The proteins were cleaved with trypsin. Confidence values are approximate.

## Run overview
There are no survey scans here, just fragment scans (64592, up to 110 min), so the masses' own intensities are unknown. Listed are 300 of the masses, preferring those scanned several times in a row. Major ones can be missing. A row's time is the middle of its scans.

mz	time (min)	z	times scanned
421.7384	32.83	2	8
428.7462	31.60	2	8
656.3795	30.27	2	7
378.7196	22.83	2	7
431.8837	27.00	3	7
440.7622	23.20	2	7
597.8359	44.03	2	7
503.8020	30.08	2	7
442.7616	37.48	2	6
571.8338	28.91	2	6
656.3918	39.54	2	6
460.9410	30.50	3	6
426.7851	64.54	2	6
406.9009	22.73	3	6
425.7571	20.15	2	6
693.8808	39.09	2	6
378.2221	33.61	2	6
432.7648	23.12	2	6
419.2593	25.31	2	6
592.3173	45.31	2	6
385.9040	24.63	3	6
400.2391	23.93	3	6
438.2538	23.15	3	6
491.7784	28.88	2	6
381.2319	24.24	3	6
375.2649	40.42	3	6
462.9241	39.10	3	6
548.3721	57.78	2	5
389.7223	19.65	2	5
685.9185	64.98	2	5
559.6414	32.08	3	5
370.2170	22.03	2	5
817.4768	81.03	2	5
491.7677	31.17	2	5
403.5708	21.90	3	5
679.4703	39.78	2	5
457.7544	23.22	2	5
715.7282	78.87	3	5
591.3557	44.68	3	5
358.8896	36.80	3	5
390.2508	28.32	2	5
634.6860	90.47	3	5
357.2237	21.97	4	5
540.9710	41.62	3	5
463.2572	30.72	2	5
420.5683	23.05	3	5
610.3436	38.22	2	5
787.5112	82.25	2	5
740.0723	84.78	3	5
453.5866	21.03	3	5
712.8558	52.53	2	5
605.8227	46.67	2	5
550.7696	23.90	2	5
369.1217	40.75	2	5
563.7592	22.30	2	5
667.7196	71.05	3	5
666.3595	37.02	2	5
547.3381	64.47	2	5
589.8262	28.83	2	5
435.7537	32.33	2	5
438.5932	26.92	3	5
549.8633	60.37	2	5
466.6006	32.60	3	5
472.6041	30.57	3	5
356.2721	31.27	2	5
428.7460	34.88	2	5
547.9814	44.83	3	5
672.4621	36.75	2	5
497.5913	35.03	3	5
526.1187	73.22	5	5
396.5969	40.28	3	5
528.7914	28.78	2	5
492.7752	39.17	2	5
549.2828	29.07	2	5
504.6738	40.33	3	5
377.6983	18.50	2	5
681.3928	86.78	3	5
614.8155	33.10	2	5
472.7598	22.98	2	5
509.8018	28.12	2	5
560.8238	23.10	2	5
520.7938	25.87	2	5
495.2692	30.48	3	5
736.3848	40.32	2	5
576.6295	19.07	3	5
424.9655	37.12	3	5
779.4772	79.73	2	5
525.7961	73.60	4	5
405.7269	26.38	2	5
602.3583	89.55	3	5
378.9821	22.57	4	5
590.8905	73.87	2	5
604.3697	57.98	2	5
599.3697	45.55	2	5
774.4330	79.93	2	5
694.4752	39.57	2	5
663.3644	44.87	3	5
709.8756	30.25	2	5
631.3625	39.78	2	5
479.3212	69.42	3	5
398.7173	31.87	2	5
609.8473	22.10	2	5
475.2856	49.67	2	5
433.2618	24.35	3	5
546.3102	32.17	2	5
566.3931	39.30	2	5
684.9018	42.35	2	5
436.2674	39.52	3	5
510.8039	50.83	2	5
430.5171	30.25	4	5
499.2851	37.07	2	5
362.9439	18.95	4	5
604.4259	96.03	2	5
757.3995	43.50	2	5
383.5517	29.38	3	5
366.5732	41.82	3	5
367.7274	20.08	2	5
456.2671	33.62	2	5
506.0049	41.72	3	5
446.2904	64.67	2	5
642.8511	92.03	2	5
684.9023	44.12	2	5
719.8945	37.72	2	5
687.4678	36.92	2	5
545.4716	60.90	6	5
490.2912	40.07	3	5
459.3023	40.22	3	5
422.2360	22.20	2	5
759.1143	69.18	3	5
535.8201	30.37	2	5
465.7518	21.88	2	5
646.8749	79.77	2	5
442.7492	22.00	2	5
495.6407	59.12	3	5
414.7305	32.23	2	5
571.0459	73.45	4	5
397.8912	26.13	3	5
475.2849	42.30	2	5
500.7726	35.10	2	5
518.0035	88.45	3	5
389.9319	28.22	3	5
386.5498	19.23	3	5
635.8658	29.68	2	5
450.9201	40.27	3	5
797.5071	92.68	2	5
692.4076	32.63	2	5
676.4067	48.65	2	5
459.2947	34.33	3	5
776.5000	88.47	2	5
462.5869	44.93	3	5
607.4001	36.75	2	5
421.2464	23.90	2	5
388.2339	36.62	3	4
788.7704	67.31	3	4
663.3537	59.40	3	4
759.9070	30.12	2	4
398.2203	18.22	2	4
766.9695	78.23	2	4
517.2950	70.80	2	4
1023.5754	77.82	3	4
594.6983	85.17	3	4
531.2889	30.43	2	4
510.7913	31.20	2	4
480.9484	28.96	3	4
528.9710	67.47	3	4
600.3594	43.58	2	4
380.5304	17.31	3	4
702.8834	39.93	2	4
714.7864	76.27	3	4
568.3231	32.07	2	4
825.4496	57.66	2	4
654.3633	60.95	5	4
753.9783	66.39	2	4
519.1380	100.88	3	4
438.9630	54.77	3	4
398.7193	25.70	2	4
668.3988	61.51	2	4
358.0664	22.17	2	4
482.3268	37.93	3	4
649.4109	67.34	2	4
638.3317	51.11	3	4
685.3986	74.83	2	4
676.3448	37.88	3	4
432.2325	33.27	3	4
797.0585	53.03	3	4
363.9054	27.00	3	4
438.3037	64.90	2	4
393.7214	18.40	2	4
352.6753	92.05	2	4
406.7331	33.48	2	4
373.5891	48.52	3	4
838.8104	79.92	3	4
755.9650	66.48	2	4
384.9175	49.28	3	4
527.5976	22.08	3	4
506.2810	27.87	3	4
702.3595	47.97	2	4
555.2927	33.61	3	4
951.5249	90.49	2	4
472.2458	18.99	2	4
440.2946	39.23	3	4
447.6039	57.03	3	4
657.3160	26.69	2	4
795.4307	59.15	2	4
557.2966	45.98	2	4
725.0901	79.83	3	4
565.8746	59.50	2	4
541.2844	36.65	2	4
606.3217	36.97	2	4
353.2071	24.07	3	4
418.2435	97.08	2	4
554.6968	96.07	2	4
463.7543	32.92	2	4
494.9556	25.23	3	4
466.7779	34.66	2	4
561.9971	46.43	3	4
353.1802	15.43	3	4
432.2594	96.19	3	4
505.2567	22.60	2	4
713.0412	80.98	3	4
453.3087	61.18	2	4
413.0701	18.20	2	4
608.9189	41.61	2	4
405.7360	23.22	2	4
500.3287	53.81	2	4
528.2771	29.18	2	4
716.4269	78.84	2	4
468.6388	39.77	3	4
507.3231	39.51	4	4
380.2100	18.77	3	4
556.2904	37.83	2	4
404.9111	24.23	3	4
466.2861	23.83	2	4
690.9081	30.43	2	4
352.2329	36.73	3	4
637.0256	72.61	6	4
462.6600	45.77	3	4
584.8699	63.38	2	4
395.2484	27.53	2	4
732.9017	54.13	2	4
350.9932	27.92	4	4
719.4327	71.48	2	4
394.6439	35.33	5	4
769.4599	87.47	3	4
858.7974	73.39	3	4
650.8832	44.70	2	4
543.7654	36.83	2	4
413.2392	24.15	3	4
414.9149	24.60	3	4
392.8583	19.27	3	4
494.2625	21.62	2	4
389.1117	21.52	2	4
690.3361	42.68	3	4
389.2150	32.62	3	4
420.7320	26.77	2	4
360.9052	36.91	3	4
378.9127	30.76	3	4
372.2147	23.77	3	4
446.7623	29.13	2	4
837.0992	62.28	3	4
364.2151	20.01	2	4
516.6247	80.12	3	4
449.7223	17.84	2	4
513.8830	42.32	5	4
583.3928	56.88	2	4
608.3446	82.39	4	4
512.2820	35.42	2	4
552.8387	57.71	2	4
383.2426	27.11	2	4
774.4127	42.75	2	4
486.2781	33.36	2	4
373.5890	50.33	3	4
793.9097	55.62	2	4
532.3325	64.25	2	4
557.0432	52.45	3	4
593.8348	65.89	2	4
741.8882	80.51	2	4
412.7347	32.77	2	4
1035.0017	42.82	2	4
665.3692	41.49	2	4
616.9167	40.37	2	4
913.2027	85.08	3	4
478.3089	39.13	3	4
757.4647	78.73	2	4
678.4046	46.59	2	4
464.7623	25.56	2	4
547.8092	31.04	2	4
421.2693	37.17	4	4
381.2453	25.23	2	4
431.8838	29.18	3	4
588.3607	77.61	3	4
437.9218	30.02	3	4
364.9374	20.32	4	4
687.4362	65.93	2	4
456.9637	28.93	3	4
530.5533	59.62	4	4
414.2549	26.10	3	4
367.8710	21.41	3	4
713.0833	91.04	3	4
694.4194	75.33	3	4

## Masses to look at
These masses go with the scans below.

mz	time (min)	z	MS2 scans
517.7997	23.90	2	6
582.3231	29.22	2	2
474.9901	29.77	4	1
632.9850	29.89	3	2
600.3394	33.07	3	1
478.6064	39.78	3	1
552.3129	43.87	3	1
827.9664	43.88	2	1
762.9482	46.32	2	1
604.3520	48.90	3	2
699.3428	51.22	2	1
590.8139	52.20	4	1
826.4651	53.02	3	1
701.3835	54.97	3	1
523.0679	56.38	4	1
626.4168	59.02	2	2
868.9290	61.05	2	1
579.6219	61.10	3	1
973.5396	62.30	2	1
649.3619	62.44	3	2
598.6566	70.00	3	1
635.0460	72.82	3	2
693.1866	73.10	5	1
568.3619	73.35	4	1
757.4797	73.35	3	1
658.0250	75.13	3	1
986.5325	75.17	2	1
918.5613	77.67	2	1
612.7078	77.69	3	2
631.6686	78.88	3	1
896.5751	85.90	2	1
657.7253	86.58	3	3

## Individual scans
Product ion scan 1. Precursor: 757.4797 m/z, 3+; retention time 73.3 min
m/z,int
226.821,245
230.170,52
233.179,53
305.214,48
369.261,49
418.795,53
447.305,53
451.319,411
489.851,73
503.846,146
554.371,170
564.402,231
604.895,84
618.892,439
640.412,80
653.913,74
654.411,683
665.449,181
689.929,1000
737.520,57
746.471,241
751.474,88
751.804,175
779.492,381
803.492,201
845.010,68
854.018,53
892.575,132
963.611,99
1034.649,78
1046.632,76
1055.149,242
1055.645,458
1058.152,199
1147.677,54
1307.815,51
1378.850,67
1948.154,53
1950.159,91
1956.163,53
First choice: (+304.21)-K(+304.21)VGLTEAAINTLK(+304.21)
Reliability: confident, 99%
Fragment assignments: 689.929 = b8++, 654.411 = b7++, 618.892 = b6++, 451.319 = y1, 779.492 = y4, 746.471 = b9++, 564.402 = y2, 803.492 = b10++, 665.449 = y3, 751.804 = p-NH3+++, 554.371 = b5++, 503.846 = b4++, 892.575 = y5, 963.611 = y6, 751.474 = p-H2O+++, 1034.649 = y7, 845.010 = b11-H2O++, 1378.850 = b8, 737.520 = b1, 418.795 = b2++, 447.305 = b3++, 854.018 = b11++, 1307.815 = b7, 369.261 = b1++, 305.214 = whole tag

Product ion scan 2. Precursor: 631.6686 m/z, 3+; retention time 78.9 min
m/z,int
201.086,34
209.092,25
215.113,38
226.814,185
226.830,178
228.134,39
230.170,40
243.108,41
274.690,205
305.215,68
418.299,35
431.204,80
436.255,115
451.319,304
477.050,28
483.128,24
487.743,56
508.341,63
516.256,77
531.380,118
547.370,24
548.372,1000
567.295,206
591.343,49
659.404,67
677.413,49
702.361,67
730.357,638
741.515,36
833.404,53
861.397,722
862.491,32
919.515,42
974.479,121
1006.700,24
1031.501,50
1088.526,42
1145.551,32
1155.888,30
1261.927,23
First choice: (+304.21)-MMYMLGGGAEPK(+304.21)
Reliability: confident, 99%
Fragment assignments: 548.372 = y2, 861.397 = b4, 730.357 = b3, 451.319 = y1, 567.295 = b2, 274.690 = y2++, 974.479 = b5, 436.255 = b1, 305.215 = whole tag, 702.361 = a3, 659.404 = y3-H2O, 833.404 = a4, 1031.501 = b6, 677.413 = y3, 919.515 = y7, 1088.526 = b7, 243.108 = internal-GGGA, 228.134 = internal-LGG, 201.086 = internal-AE, 862.491 = y6, 1145.551 = b8

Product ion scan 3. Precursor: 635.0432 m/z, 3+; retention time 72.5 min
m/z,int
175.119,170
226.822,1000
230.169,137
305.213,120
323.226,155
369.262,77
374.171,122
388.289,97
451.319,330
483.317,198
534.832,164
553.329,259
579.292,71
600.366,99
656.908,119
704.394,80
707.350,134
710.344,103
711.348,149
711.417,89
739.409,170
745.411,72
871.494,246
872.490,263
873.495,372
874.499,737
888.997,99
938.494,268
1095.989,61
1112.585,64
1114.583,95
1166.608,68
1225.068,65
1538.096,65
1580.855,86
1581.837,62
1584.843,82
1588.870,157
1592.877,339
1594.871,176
First choice: (+304.21)-K(+304.21)IDFSLISSER
Reliability: confident, 99%
Fragment assignments: 938.494 = y8, 483.317 = b3++, 175.119 = y1, 374.171 = y3-NH3, 305.213 = whole tag, 656.908 = b6++, 600.366 = b5++, 704.394 = y6, 369.262 = b1++, 1166.608 = y10

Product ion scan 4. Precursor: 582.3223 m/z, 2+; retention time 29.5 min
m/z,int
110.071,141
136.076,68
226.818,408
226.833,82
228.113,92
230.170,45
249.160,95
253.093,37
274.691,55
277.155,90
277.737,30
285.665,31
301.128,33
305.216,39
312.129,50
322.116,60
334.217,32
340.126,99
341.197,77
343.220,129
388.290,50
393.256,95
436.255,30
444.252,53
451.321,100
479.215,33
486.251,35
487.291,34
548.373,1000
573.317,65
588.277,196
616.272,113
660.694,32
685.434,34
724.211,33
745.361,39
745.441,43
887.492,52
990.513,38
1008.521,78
First choice: YLSDHPK(+304.21)
Reliability: fairly confident, 90%
Fragment assignments: 548.373 = y2, 588.277 = a5, 110.071 = Imm-H, 616.272 = b5, 451.321 = y1, 340.126 = internal-SDH, 249.160 = a2, 277.155 = b2, 136.076 = Imm-Y, 573.317 = p-H2O++, 322.116 = internal-SDH-H2O, 444.252 = y5++, 887.492 = y5, 305.216 = whole tag, 253.093 = internal-DH, 685.434 = y3, 479.215 = b4

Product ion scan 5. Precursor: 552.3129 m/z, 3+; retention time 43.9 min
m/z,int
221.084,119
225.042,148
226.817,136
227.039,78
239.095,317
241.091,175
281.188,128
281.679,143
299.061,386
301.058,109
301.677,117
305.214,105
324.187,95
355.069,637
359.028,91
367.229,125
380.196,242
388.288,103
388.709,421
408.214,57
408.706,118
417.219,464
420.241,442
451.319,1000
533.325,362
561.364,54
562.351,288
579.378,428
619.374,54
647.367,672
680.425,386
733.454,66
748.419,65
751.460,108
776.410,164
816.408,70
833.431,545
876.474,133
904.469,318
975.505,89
First choice: (+304.21)-DLNEGAATQK(+304.21)
Reliability: confident, 99%
Fragment assignments: 451.319 = y1, 647.367 = b3, 833.431 = b5, 420.241 = b1, 579.378 = y2, 680.425 = y3, 533.325 = b2, 904.469 = b6, 562.351 = y2-NH3, 776.410 = b4, 281.679 = y2-NH3++, 876.474 = a6, 367.229 = y4-H2O++, 751.460 = y4, 305.214 = whole tag, 975.505 = b7, 816.408 = b5-NH3, 733.454 = y4-H2O, 748.419 = a4, 561.364 = y2-H2O, 619.374 = a3

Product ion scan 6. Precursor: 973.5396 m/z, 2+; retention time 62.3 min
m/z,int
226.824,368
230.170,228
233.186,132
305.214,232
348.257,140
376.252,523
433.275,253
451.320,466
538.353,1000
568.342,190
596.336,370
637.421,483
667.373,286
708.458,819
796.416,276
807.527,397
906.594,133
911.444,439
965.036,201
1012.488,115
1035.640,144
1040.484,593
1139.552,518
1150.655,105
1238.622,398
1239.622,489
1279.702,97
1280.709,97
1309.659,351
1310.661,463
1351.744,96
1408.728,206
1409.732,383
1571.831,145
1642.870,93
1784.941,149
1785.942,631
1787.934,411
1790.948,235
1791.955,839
First choice: (+304.21)-AGYAEDEVVAVSK(+304.21)
Reliability: confident, 99%
Fragment assignments: 538.353 = y2, 708.458 = y4, 1040.484 = b7, 376.252 = b1, 1139.552 = b8, 1239.622 = b9 iso1, 637.421 = y3, 451.320 = y1, 1310.661 = b10 iso1, 911.444 = b6, 1238.622 = b9, 807.527 = y5, 596.336 = b3, 1309.659 = b10, 667.373 = b4, 796.416 = b5, 433.275 = b2, 305.214 = whole tag, 1408.728 = b11, 965.036 = p-NH3++, 568.342 = a3, 1035.640 = y7, 348.257 = a1, 906.594 = y6, 1012.488 = a7, 1150.655 = y8, 1280.709 = y9 iso1, 1279.702 = y9

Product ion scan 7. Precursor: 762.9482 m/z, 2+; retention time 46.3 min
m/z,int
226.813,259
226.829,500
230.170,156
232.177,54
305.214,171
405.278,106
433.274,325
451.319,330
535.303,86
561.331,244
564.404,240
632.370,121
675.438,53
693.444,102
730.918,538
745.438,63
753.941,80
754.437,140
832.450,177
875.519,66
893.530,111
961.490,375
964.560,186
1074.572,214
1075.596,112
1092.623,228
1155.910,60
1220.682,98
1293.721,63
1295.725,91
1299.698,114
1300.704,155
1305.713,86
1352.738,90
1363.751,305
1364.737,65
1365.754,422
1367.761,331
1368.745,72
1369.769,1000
First choice: (+304.21)-QQAEAELK(+304.21)
Reliability: confident, 99%
Fragment assignments: 961.490 = b6, 451.319 = y1, 433.274 = b1, 561.331 = b2, 564.404 = y2, 1092.623 = y7, 1074.572 = b7, 964.560 = y6, 832.450 = b5, 305.214 = whole tag, 754.437 = p-NH3++, 632.370 = b3, 1075.596 = y7-NH3, 893.530 = y5, 405.278 = a1, 693.444 = y3, 753.941 = p-H2O++, 875.519 = y5-H2O, 675.438 = y3-H2O

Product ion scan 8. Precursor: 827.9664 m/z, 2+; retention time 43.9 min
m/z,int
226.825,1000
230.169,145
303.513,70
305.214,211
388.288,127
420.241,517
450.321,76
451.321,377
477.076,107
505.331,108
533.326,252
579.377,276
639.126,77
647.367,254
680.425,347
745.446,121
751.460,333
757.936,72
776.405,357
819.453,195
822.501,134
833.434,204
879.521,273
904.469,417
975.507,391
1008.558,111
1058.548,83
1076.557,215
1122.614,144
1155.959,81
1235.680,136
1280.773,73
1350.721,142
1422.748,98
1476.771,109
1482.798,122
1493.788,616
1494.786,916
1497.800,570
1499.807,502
Same neutral mass as scan 5, in a different charge state and at about the same time. Shared peaks include that scan's b4, b5, b6, b7, y1, y2, y3 and y4.
First choice: (+304.21)-DLNEGAATQK(+304.21)
Reliability: confident, 99%
Fragment assignments: 420.241 = b1, 904.469 = b6, 975.507 = b7, 451.321 = y1, 776.405 = b4, 680.425 = y3, 751.460 = y4, 579.377 = y2, 879.521 = y6, 647.367 = b3, 533.326 = b2, 1076.557 = b8, 305.214 = whole tag, 833.434 = b5, 819.453 = p-NH3++, 1122.614 = y8, 1235.680 = y9, 822.501 = y5, 1008.558 = y7, 505.331 = a2, 1058.548 = b8-H2O

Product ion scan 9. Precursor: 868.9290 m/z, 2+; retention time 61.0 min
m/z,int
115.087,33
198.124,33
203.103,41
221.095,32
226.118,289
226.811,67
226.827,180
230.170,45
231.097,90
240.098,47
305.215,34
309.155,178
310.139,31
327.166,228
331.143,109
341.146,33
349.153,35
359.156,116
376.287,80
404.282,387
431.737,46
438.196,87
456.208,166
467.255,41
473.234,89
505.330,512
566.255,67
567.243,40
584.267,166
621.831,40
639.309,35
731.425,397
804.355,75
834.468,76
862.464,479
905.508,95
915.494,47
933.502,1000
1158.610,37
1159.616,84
First choice: (+304.21)-VTPEMAPQTEQMA
Reliability: confident, 99%
Fragment assignments: 933.502 = b6, 505.330 = b2, 862.464 = b5, 731.425 = b4, 404.282 = b1, 226.118 = internal-PQ, 327.166 = internal-PQT, 309.155 = internal-PQT-H2O, 456.208 = internal-PQTE, 584.267 = internal-PQTEQ, 359.156 = internal-QTE, 331.143 = y3-H2O, 905.508 = a6, 231.097 = internal-TE, 376.287 = a1, 834.468 = a5, 804.355 = y7, 915.494 = b6-H2O, 203.103 = internal-TE-CO, 1158.610 = b8, 349.153 = y3, 305.215 = whole tag, 198.124 = internal-PQ-CO, 341.146 = internal-QTE-H2O, 221.095 = y2

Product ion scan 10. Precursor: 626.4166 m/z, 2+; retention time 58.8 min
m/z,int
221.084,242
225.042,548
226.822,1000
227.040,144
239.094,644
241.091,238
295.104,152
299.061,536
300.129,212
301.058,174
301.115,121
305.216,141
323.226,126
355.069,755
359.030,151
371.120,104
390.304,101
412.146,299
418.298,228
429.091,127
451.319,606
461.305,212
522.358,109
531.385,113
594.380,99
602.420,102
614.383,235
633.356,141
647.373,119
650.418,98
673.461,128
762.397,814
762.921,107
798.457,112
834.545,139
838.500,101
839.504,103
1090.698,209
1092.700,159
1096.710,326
First choice: (+304.21)-LIAAGAK(+304.21)
Reliability: tentative, 50%
Competing matches: (+304.21)-LLAAGAK(+304.21) [tentative, 50%]
Leucine and isoleucine cannot be told apart here.
Fragment assignments, taking the likeliest candidate: 451.319 = y1, 418.298 = b1, 305.216 = whole tag, 834.545 = y6, 673.461 = b4, 531.385 = b2, 522.358 = y2, 602.420 = b3, 390.304 = a1, 650.418 = y4

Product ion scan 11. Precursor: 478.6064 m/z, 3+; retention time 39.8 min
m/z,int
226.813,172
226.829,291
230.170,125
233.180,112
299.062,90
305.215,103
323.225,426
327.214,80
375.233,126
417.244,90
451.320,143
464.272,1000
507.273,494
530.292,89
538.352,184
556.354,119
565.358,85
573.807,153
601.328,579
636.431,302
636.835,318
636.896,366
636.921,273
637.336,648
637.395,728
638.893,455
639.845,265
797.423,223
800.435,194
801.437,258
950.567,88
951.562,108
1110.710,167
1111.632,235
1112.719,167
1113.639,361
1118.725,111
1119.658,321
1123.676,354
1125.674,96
First choice: (+304.21)-SDLGRPESLR
Reliability: fairly confident, 90%
Fragment assignments: 464.272 = y8++, 601.328 = y5, 507.273 = b2, 797.423 = y7-NH3, 573.807 = b8++, 375.233 = y3, 305.215 = whole tag, 417.244 = b5++, 530.292 = b7++, 327.214 = internal-LGR

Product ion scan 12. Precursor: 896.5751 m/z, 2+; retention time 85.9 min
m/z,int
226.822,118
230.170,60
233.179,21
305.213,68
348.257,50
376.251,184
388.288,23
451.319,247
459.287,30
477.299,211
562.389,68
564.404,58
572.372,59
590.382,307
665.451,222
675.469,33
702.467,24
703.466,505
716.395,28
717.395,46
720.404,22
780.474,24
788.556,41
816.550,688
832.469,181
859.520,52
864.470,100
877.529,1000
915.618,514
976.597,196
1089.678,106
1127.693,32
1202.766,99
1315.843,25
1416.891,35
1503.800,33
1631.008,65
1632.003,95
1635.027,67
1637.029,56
First choice: (+304.21)-ATILLVPDTLK(+304.21)
Reliability: confident, 99%
Fragment assignments: 877.529 = y5, 816.550 = b5, 915.618 = b6, 703.466 = b4, 590.382 = b3, 451.319 = y1, 665.451 = y3, 477.299 = b2, 976.597 = y6, 376.251 = b1, 1089.678 = y7, 1202.766 = y8, 305.213 = whole tag, 562.389 = a3, 572.372 = b3-H2O, 564.404 = y2, 859.520 = y5-H2O, 348.257 = a1, 788.556 = a5, 1416.891 = y10, 675.469 = a4, 1127.693 = b8, 459.287 = b2-H2O, 1315.843 = y9, 780.474 = y4

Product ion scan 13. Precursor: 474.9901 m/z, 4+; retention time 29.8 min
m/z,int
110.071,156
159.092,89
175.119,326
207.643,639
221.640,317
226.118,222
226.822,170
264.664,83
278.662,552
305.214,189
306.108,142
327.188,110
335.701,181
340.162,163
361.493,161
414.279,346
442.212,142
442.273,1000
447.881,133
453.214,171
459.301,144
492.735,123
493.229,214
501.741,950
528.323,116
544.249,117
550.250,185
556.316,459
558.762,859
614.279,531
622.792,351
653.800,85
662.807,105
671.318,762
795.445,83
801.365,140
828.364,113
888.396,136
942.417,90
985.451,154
First choice: (+304.21)-HNPQNPSWADRDR
Reliability: confident, 99%
Fragment assignments: 442.273 = b1, 501.741 = y8++, 558.762 = y9++, 671.318 = y11++, 278.662 = b2++, 614.279 = y10-NH3++, 556.316 = b2, 622.792 = y10++, 414.279 = a1, 175.119 = y1, 221.640 = b1++, 226.118 = internal-PQ, 493.229 = y8-NH3++, 305.214 = whole tag, 550.250 = y9-NH3++, 453.214 = y7++, 340.162 = internal-NPQ, 110.071 = Imm-H, 985.451 = y8-NH3, 442.212 = internal-PSWA, 801.365 = y6-NH3, 888.396 = y7-NH3, 447.881 = y11+++, 492.735 = y8-H2O++, 544.249 = y4-NH3, 528.323 = a2, 327.188 = b3++, 662.807 = y11-NH3++, 159.092 = Imm-W

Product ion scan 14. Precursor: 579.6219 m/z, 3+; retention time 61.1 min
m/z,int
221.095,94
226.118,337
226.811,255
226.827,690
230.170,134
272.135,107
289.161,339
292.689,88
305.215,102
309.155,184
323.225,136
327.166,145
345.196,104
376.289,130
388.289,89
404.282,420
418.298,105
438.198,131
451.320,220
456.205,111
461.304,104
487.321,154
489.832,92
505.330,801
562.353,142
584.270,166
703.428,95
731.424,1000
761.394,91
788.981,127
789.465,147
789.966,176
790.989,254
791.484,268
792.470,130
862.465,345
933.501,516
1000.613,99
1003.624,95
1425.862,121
Same neutral mass as scan 9, at another charge and at about the same time. Recurring here: scan 9's b1, b2, b4, b5, b6 and y2.
First choice: (+304.21)-VTPEMAPQTEQMA
Reliability: confident, 99%
Fragment assignments: 731.424 = b4, 505.330 = b2, 933.501 = b6, 404.282 = b1, 862.465 = b5, 309.155 = internal-PQT-H2O, 584.270 = internal-PQTEQ, 487.321 = b2-H2O, 327.166 = internal-PQT, 376.289 = a1, 456.205 = internal-PQTE, 305.215 = whole tag, 703.428 = a4, 221.095 = y2

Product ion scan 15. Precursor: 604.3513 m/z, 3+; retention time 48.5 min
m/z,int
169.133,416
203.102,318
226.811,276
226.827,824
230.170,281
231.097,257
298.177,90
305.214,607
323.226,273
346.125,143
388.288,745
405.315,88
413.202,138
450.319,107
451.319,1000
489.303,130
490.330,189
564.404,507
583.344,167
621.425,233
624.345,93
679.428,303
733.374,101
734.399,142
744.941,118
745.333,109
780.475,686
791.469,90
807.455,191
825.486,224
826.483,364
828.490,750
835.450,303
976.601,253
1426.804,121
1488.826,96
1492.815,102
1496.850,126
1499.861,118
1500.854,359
First choice: TEDGK(+304.21)PVTDLK(+304.21)
Reliability: confident, 99%
Fragment assignments: 451.319 = y1, 780.475 = y4, 305.214 = whole tag, 564.404 = y2, 203.102 = a2, 679.428 = y3, 835.450 = b5, 231.097 = b2, 976.601 = y6, 807.455 = a5, 346.125 = b3, 734.399 = internal-EDGK(+304.21), 413.202 = internal-PVTD, 298.177 = internal-PVT

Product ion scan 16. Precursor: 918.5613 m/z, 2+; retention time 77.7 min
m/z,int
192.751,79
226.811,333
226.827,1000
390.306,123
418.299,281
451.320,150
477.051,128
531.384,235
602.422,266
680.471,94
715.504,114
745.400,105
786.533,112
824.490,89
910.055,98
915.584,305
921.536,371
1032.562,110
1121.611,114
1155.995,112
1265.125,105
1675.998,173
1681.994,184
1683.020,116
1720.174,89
First choice: (+304.21)-LLALAEPTSNAK(+304.21)
Reliability: confident, 99%
Fragment assignments: 921.536 = y6, 915.584 = b6, 418.299 = b1, 602.422 = b3, 531.384 = b2, 451.320 = y1, 390.306 = a1, 1121.611 = y8, 715.504 = b4, 786.533 = b5, 1032.562 = y7-H2O, 910.055 = p-NH3++, 824.490 = y5

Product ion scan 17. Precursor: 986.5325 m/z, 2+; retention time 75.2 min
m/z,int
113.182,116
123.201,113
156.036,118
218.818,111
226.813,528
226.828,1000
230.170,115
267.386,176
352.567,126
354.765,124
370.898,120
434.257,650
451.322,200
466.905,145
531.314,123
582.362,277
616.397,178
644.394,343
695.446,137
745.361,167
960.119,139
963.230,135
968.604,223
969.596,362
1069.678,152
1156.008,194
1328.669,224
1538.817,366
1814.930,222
First choice: (+304.21)-EPLPDEYELMK(+304.21)
Reliability: confident, 99%
Fragment assignments: 434.257 = b1, 1538.817 = y10, 644.394 = b3, 582.362 = y2, 1328.669 = y8, 451.322 = y1, 616.397 = a3, 695.446 = y3, 531.314 = b2

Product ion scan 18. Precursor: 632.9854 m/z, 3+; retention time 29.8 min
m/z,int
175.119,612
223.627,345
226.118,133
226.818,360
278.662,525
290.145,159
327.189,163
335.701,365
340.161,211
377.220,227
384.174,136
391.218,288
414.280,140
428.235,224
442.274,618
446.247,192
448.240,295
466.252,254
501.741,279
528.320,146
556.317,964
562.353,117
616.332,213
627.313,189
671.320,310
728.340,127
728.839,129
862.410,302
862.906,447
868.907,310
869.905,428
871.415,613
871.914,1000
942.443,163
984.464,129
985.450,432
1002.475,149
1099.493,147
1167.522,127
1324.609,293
The same neutral mass as scan 13, at another charge and at about the same time. Recurring here: that scan's b1, b2, b2++, b3++, y1, y8++ and y11++.
First choice: (+304.21)-HNPQNPSWADRDR
Reliability: confident, 99%
Fragment assignments: 556.317 = b2, 442.274 = b1, 175.119 = y1, 278.662 = b2++, 985.450 = y8-NH3, 223.627 = y3++, 671.320 = y11++, 448.240 = b5++, 1324.609 = y11-NH3, 391.218 = b4++, 501.741 = y8++, 428.235 = y3-H2O, 340.161 = internal-NPQ, 446.247 = y3, 627.313 = p-NH3+++, 327.189 = b3++, 290.145 = y2, 1002.475 = y8, 1099.493 = y9-NH3, 528.320 = a2, 414.280 = a1, 226.118 = internal-PQ, 728.839 = y12++ iso1, 984.464 = y8-H2O, 728.340 = y12++

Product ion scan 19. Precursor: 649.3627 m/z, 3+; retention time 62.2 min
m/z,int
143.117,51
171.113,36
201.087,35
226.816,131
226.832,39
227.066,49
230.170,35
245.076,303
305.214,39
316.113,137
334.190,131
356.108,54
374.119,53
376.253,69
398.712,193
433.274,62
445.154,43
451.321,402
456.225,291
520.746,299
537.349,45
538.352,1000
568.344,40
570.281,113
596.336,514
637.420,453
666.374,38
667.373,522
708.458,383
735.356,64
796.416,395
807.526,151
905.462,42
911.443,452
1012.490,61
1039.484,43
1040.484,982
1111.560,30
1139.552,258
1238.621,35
Same neutral mass as scan 6, in a different charge state and at about the same time. The peaks in common include that scan's b7, b8, b9, y1, y2, y3, y4 and y5.
First choice: (+304.21)-AGYAEDEVVAVSK(+304.21)
Reliability: confident, 99%
Fragment assignments: 538.352 = y2, 1040.484 = b7, 667.373 = b4, 596.336 = b3, 637.420 = y3, 911.443 = b6, 451.321 = y1, 796.416 = b5, 708.458 = y4, 245.076 = internal-ED, 1139.552 = b8, 807.526 = y5, 316.113 = internal-AED, 376.253 = b1, 433.274 = b2, 1012.490 = a7, 356.108 = internal-EDE-H2O, 374.119 = internal-EDE, 143.117 = internal-VA-CO, 227.066 = internal-ED-H2O, 445.154 = internal-AEDE, 568.344 = a3, 305.214 = whole tag, 171.113 = internal-VA, 201.087 = internal-AE, 1238.621 = b9, 1111.560 = a8

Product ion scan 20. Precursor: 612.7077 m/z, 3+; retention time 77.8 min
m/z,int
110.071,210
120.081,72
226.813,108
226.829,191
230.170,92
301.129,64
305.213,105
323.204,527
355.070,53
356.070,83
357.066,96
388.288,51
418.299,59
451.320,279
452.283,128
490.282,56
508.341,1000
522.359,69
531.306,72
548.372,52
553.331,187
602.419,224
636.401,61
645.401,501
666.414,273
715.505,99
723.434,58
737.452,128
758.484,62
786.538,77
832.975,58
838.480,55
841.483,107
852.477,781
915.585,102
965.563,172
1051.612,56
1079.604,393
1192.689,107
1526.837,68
Same neutral mass as scan 16, at another charge and at about the same time. The peaks in common include that scan's b1, b3, b4, b5, b6 and y1.
First choice: (+304.21)-LLALAEPTSNAK(+304.21)
Reliability: fairly confident, 90%
Fragment assignments: 451.320 = y1, 602.419 = b3, 305.213 = whole tag, 915.585 = b6, 715.505 = b4, 786.538 = b5, 522.359 = y2, 636.401 = y3, 418.299 = b1, 723.434 = y4

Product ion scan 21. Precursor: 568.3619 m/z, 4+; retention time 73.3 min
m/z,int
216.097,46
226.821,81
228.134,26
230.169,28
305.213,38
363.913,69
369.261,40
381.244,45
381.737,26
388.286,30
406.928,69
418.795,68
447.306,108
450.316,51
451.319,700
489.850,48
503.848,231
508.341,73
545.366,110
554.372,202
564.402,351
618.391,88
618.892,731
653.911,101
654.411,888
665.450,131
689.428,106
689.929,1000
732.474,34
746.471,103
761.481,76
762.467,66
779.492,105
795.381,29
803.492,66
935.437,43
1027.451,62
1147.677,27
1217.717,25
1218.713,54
The same neutral mass as scan 1, in a different charge state and at about the same time. Recurring here: scan 1's b7++, b8++, b9++, b10++, y1, y2, y3 and y4.
First choice: (+304.21)-K(+304.21)VGLTEAAINTLK(+304.21)
Reliability: confident, 99%
Fragment assignments: 689.929 = b8++, 654.411 = b7++, 618.892 = b6++, 451.319 = y1, 564.402 = y2, 503.848 = b4++, 554.372 = b5++, 665.450 = y3, 545.366 = b5-H2O++, 447.306 = b3++, 779.492 = y4, 746.471 = b9++, 761.481 = y4-H2O, 418.795 = b2++, 762.467 = y4-NH3, 803.492 = b10++, 216.097 = internal-NT, 381.244 = y4-H2O++, 369.261 = b1++, 305.213 = whole tag, 381.737 = y4-NH3++, 228.134 = internal-IN

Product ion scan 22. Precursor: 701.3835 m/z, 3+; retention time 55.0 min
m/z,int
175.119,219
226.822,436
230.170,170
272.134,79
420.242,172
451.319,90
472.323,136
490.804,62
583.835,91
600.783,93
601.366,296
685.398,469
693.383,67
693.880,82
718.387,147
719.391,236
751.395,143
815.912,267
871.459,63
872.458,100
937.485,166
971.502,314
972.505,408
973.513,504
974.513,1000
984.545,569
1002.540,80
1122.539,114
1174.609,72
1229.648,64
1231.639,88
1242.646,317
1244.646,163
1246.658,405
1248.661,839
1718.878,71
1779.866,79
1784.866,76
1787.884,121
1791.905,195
First choice: (+304.21)-NK(+304.21)EGEGYDEILAR
Reliability: confident, 99%
Fragment assignments: 601.366 = y5, 815.912 = b9++, 175.119 = y1, 751.395 = b8++, 472.323 = y4, 1122.539 = y10, 872.458 = b10++, 583.835 = b5++, 693.880 = b7++, 490.804 = b3++

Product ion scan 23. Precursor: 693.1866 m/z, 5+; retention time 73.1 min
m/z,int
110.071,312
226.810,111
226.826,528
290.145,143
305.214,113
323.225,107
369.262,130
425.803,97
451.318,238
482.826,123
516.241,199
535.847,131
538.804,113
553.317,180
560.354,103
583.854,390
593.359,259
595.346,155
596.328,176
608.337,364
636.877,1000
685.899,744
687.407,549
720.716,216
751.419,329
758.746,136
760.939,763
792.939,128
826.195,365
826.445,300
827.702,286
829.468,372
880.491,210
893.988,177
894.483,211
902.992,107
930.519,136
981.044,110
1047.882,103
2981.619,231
First choice: (+304.21)-K(+304.21)INSDFGMTTTHFAILQK(+304.21)PEDR
Reliability: confident, 99%
Fragment assignments: 760.939 = y10++, 685.899 = b7++, 687.407 = y9++, 583.854 = b5++, 829.468 = y11++, 751.419 = b8++, 110.071 = Imm-H, 720.716 = b14+++, 894.483 = b11-NH3++, 516.241 = y4, 553.317 = y11+++, 893.988 = b11-H2O++, 595.346 = y7++, 290.145 = y2, 930.519 = y13++, 369.262 = b1++, 792.939 = b9-H2O++, 482.826 = b3++, 305.214 = whole tag, 538.804 = y6++, 981.044 = y14++, 902.992 = b11++, 425.803 = b2++

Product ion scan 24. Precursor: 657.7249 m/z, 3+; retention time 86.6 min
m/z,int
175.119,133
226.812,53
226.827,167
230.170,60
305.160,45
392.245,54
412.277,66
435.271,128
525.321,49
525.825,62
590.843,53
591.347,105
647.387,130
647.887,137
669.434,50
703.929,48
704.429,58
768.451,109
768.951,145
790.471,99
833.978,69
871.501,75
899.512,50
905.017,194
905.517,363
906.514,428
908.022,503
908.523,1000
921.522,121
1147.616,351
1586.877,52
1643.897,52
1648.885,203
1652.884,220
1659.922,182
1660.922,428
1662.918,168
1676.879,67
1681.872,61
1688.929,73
First choice: (+304.21)-SK(+304.21)PEMLIELFR
Reliability: confident, 99%
Fragment assignments: 1147.616 = y9, 768.951 = b8++, 647.887 = b6++, 175.119 = y1, 435.271 = y3, 921.522 = y7, 591.347 = b5++, 525.825 = b4++, 704.429 = b7++, 392.245 = b1, 305.160 = y2-NH3

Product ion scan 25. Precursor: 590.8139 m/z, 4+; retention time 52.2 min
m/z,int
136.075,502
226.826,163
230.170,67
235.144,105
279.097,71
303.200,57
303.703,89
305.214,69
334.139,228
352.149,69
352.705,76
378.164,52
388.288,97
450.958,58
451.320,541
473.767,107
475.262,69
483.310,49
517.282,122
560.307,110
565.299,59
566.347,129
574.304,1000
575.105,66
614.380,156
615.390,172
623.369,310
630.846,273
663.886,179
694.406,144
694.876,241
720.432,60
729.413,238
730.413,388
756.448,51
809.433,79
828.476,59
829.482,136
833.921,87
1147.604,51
First choice: (+304.21)-RQDIESNLQYDAGDK(+304.21)
Reliability: confident, 99%
Fragment assignments: 574.304 = b7++, 451.320 = y1, 136.075 = Imm-Y, 623.369 = y3, 630.846 = b8++, 694.876 = b9++, 694.406 = y4, 566.347 = y2, 517.282 = b6++, 473.767 = b5++, 833.921 = b11++, 809.433 = y5, 352.705 = b3++, 279.097 = internal-YD, 305.214 = whole tag, 565.299 = b7-H2O++, 1147.604 = b7

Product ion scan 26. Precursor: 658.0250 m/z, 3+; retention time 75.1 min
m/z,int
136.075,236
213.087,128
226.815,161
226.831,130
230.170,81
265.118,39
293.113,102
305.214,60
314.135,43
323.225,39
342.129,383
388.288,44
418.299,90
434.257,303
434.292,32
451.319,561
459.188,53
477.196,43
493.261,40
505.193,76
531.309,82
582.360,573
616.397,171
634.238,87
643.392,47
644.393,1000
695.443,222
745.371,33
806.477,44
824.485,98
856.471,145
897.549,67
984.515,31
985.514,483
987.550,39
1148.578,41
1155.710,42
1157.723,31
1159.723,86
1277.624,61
The same neutral mass as scan 17, at another charge and at about the same time. Recurring here: scan 17's b1, b2, b3, y1, y2 and y3.
First choice: (+304.21)-EPLPDEYELMK(+304.21)
Reliability: confident, 99%
Fragment assignments: 644.393 = b3, 582.360 = y2, 451.319 = y1, 985.514 = b6, 342.129 = internal-PDE, 434.257 = b1, 136.075 = Imm-Y, 695.443 = y3, 616.397 = a3, 856.471 = b5, 213.087 = internal-PD, 293.113 = internal-EY, 824.485 = y4, 634.238 = internal-PDEYE, 531.309 = b2, 505.193 = internal-PDEY, 1277.624 = b8, 305.214 = whole tag, 806.477 = y4-H2O, 1148.578 = b7, 265.118 = internal-EY-CO, 987.550 = y5, 434.292 = y1-NH3

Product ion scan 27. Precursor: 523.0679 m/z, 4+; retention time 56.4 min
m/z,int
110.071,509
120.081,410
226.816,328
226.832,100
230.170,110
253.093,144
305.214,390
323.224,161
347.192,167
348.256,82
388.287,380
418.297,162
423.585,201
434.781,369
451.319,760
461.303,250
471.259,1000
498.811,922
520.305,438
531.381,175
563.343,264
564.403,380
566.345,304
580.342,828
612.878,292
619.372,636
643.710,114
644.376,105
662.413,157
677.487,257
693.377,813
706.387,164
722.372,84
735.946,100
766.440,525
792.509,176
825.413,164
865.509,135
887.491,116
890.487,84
First choice: (+304.21)-AGSVFVVK(+304.21)PGQVHR
Reliability: fairly confident, 90%
Fragment assignments: 693.377 = y6, 619.372 = b4, 766.440 = b5, 110.071 = Imm-H, 520.305 = b3, 120.081 = Imm-F, 305.214 = whole tag, 612.878 = y8++, 563.343 = y7++, 347.192 = y6++, 662.413 = y9++, 865.509 = b6, 735.946 = y10++, 348.256 = a1

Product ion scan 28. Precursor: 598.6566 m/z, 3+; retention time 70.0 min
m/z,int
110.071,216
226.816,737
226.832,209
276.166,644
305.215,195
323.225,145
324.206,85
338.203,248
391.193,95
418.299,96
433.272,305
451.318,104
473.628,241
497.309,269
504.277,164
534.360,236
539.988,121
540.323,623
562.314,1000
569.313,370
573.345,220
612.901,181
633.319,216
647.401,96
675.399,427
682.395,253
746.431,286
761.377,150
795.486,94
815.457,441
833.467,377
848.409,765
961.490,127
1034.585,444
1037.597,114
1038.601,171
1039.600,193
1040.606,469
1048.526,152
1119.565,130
First choice: (+304.21)-QELASISQELDTR
Reliability: confident, 99%
Fragment assignments: 562.314 = b2, 848.409 = y7, 276.166 = y2, 815.457 = b5-H2O, 675.399 = b3, 833.467 = b5, 433.272 = b1, 746.431 = b4, 633.319 = y5, 305.215 = whole tag, 504.277 = y4, 1048.526 = y9, 761.377 = y6, 1119.565 = y10, 961.490 = y8, 647.401 = a3, 391.193 = y3

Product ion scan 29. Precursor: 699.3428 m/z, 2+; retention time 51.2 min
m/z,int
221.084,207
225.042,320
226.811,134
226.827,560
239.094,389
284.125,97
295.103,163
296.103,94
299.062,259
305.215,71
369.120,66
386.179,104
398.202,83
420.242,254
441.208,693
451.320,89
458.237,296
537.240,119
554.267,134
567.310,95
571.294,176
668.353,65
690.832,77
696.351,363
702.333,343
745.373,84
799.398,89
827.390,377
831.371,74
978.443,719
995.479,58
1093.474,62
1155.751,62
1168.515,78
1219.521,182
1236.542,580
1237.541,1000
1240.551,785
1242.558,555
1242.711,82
First choice: (+304.21)-DFEMPANNR
Reliability: confident, 99%
Fragment assignments: 978.443 = y8, 827.390 = b4, 696.351 = b3, 702.333 = y6, 420.242 = b1, 571.294 = y5, 554.267 = y5-NH3, 386.179 = y3-NH3, 567.310 = b2, 799.398 = a4, 690.832 = p-NH3++, 831.371 = y7, 305.215 = whole tag, 668.353 = a3, 995.479 = b6

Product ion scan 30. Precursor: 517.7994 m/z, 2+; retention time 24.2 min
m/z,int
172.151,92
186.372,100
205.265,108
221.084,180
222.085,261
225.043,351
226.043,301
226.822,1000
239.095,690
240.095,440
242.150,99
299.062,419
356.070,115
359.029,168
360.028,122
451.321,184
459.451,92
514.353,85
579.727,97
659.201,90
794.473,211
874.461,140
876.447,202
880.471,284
First choice: not identified

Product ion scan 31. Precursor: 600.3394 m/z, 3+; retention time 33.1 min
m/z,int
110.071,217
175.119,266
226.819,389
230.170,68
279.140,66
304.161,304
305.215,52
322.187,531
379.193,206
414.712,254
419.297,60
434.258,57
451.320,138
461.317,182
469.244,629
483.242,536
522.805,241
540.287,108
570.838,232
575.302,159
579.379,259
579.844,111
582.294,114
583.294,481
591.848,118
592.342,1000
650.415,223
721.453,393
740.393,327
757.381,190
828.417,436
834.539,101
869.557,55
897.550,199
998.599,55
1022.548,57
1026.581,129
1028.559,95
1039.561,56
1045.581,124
First choice: (+304.21)-EHGEAHIAAGAK(+304.21)
Reliability: leaning, 80%
Competing matches: (+304.21)-EHGEAHLAAGAK(+304.21) [doubtful, 20%]
Leucine and isoleucine cannot be told apart here.
Fragment assignments, taking the likeliest candidate: 483.242 = b6++, 322.187 = internal-AHI, 828.417 = b5, 721.453 = y5, 579.379 = y3, 414.712 = b5++, 650.415 = y4, 110.071 = Imm-H, 379.193 = b4++, 757.381 = b4, 575.302 = b8++, 451.320 = y1, 834.539 = y6, 434.258 = b1, 305.215 = whole tag

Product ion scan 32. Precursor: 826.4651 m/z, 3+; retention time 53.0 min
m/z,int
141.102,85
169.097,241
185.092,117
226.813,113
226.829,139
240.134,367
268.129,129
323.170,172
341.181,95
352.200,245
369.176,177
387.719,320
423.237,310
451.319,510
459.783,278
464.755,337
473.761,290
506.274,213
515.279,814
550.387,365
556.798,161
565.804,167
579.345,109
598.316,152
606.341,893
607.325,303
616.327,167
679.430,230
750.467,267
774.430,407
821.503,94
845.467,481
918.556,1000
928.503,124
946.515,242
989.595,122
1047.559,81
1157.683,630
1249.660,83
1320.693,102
First choice: (+304.21)-ETAPAATTTTAPAAPAAEVK(+304.21)
Reliability: confident, 99%
Fragment assignments: 918.556 = y6, 606.341 = b3, 1157.683 = y9, 451.319 = y1, 845.467 = b6, 774.430 = b5, 240.134 = internal-APA, 550.387 = y2, 459.783 = y6++, 750.467 = y4, 946.515 = b7, 169.097 = internal-AP, 679.430 = y3, 369.176 = internal-PAAE, 928.503 = b7-H2O, 989.595 = y7, 579.345 = y9++, 1320.693 = b11, 341.181 = internal-TAPA, 821.503 = y5, 141.102 = internal-AP-CO, 1249.660 = b10, 1047.559 = b8

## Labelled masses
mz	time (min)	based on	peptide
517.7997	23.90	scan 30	unassigned
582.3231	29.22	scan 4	YLSDHPK(+304.21)
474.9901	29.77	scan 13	(+304.21)-HNPQNPSWADRDR
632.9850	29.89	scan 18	(+304.21)-HNPQNPSWADRDR
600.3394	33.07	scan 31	(+304.21)-EHGEAHIAAGAK(+304.21) (I or L uncertain)
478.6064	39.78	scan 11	(+304.21)-SDLGRPESLR
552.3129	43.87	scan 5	(+304.21)-DLNEGAATQK(+304.21)
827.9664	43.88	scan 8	(+304.21)-DLNEGAATQK(+304.21)
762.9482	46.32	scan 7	(+304.21)-QQAEAELK(+304.21)
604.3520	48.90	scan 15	TEDGK(+304.21)PVTDLK(+304.21)
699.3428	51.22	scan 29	(+304.21)-DFEMPANNR
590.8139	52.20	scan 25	(+304.21)-RQDIESNLQYDAGDK(+304.21)
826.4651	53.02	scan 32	(+304.21)-ETAPAATTTTAPAAPAAEVK(+304.21)
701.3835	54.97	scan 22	(+304.21)-NK(+304.21)EGEGYDEILAR
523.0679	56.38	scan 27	(+304.21)-AGSVFVVK(+304.21)PGQVHR
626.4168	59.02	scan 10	(+304.21)-LIAAGAK(+304.21) (I or L uncertain)
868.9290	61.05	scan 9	(+304.21)-VTPEMAPQTEQMA
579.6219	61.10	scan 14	(+304.21)-VTPEMAPQTEQMA
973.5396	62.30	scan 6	(+304.21)-AGYAEDEVVAVSK(+304.21)
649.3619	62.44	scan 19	(+304.21)-AGYAEDEVVAVSK(+304.21)
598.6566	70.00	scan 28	(+304.21)-QELASISQELDTR
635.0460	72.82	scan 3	(+304.21)-K(+304.21)IDFSLISSER
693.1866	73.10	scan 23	(+304.21)-K(+304.21)INSDFGMTTTHFAILQK(+304.21)PEDR
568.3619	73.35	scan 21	(+304.21)-K(+304.21)VGLTEAAINTLK(+304.21)
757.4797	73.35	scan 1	(+304.21)-K(+304.21)VGLTEAAINTLK(+304.21)
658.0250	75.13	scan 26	(+304.21)-EPLPDEYELMK(+304.21)
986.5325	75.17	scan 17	(+304.21)-EPLPDEYELMK(+304.21)
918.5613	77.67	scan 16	(+304.21)-LLALAEPTSNAK(+304.21)
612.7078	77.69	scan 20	(+304.21)-LLALAEPTSNAK(+304.21)
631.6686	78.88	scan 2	(+304.21)-MMYMLGGGAEPK(+304.21)
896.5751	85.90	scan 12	(+304.21)-ATILLVPDTLK(+304.21)
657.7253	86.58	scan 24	(+304.21)-SK(+304.21)PEMLIELFR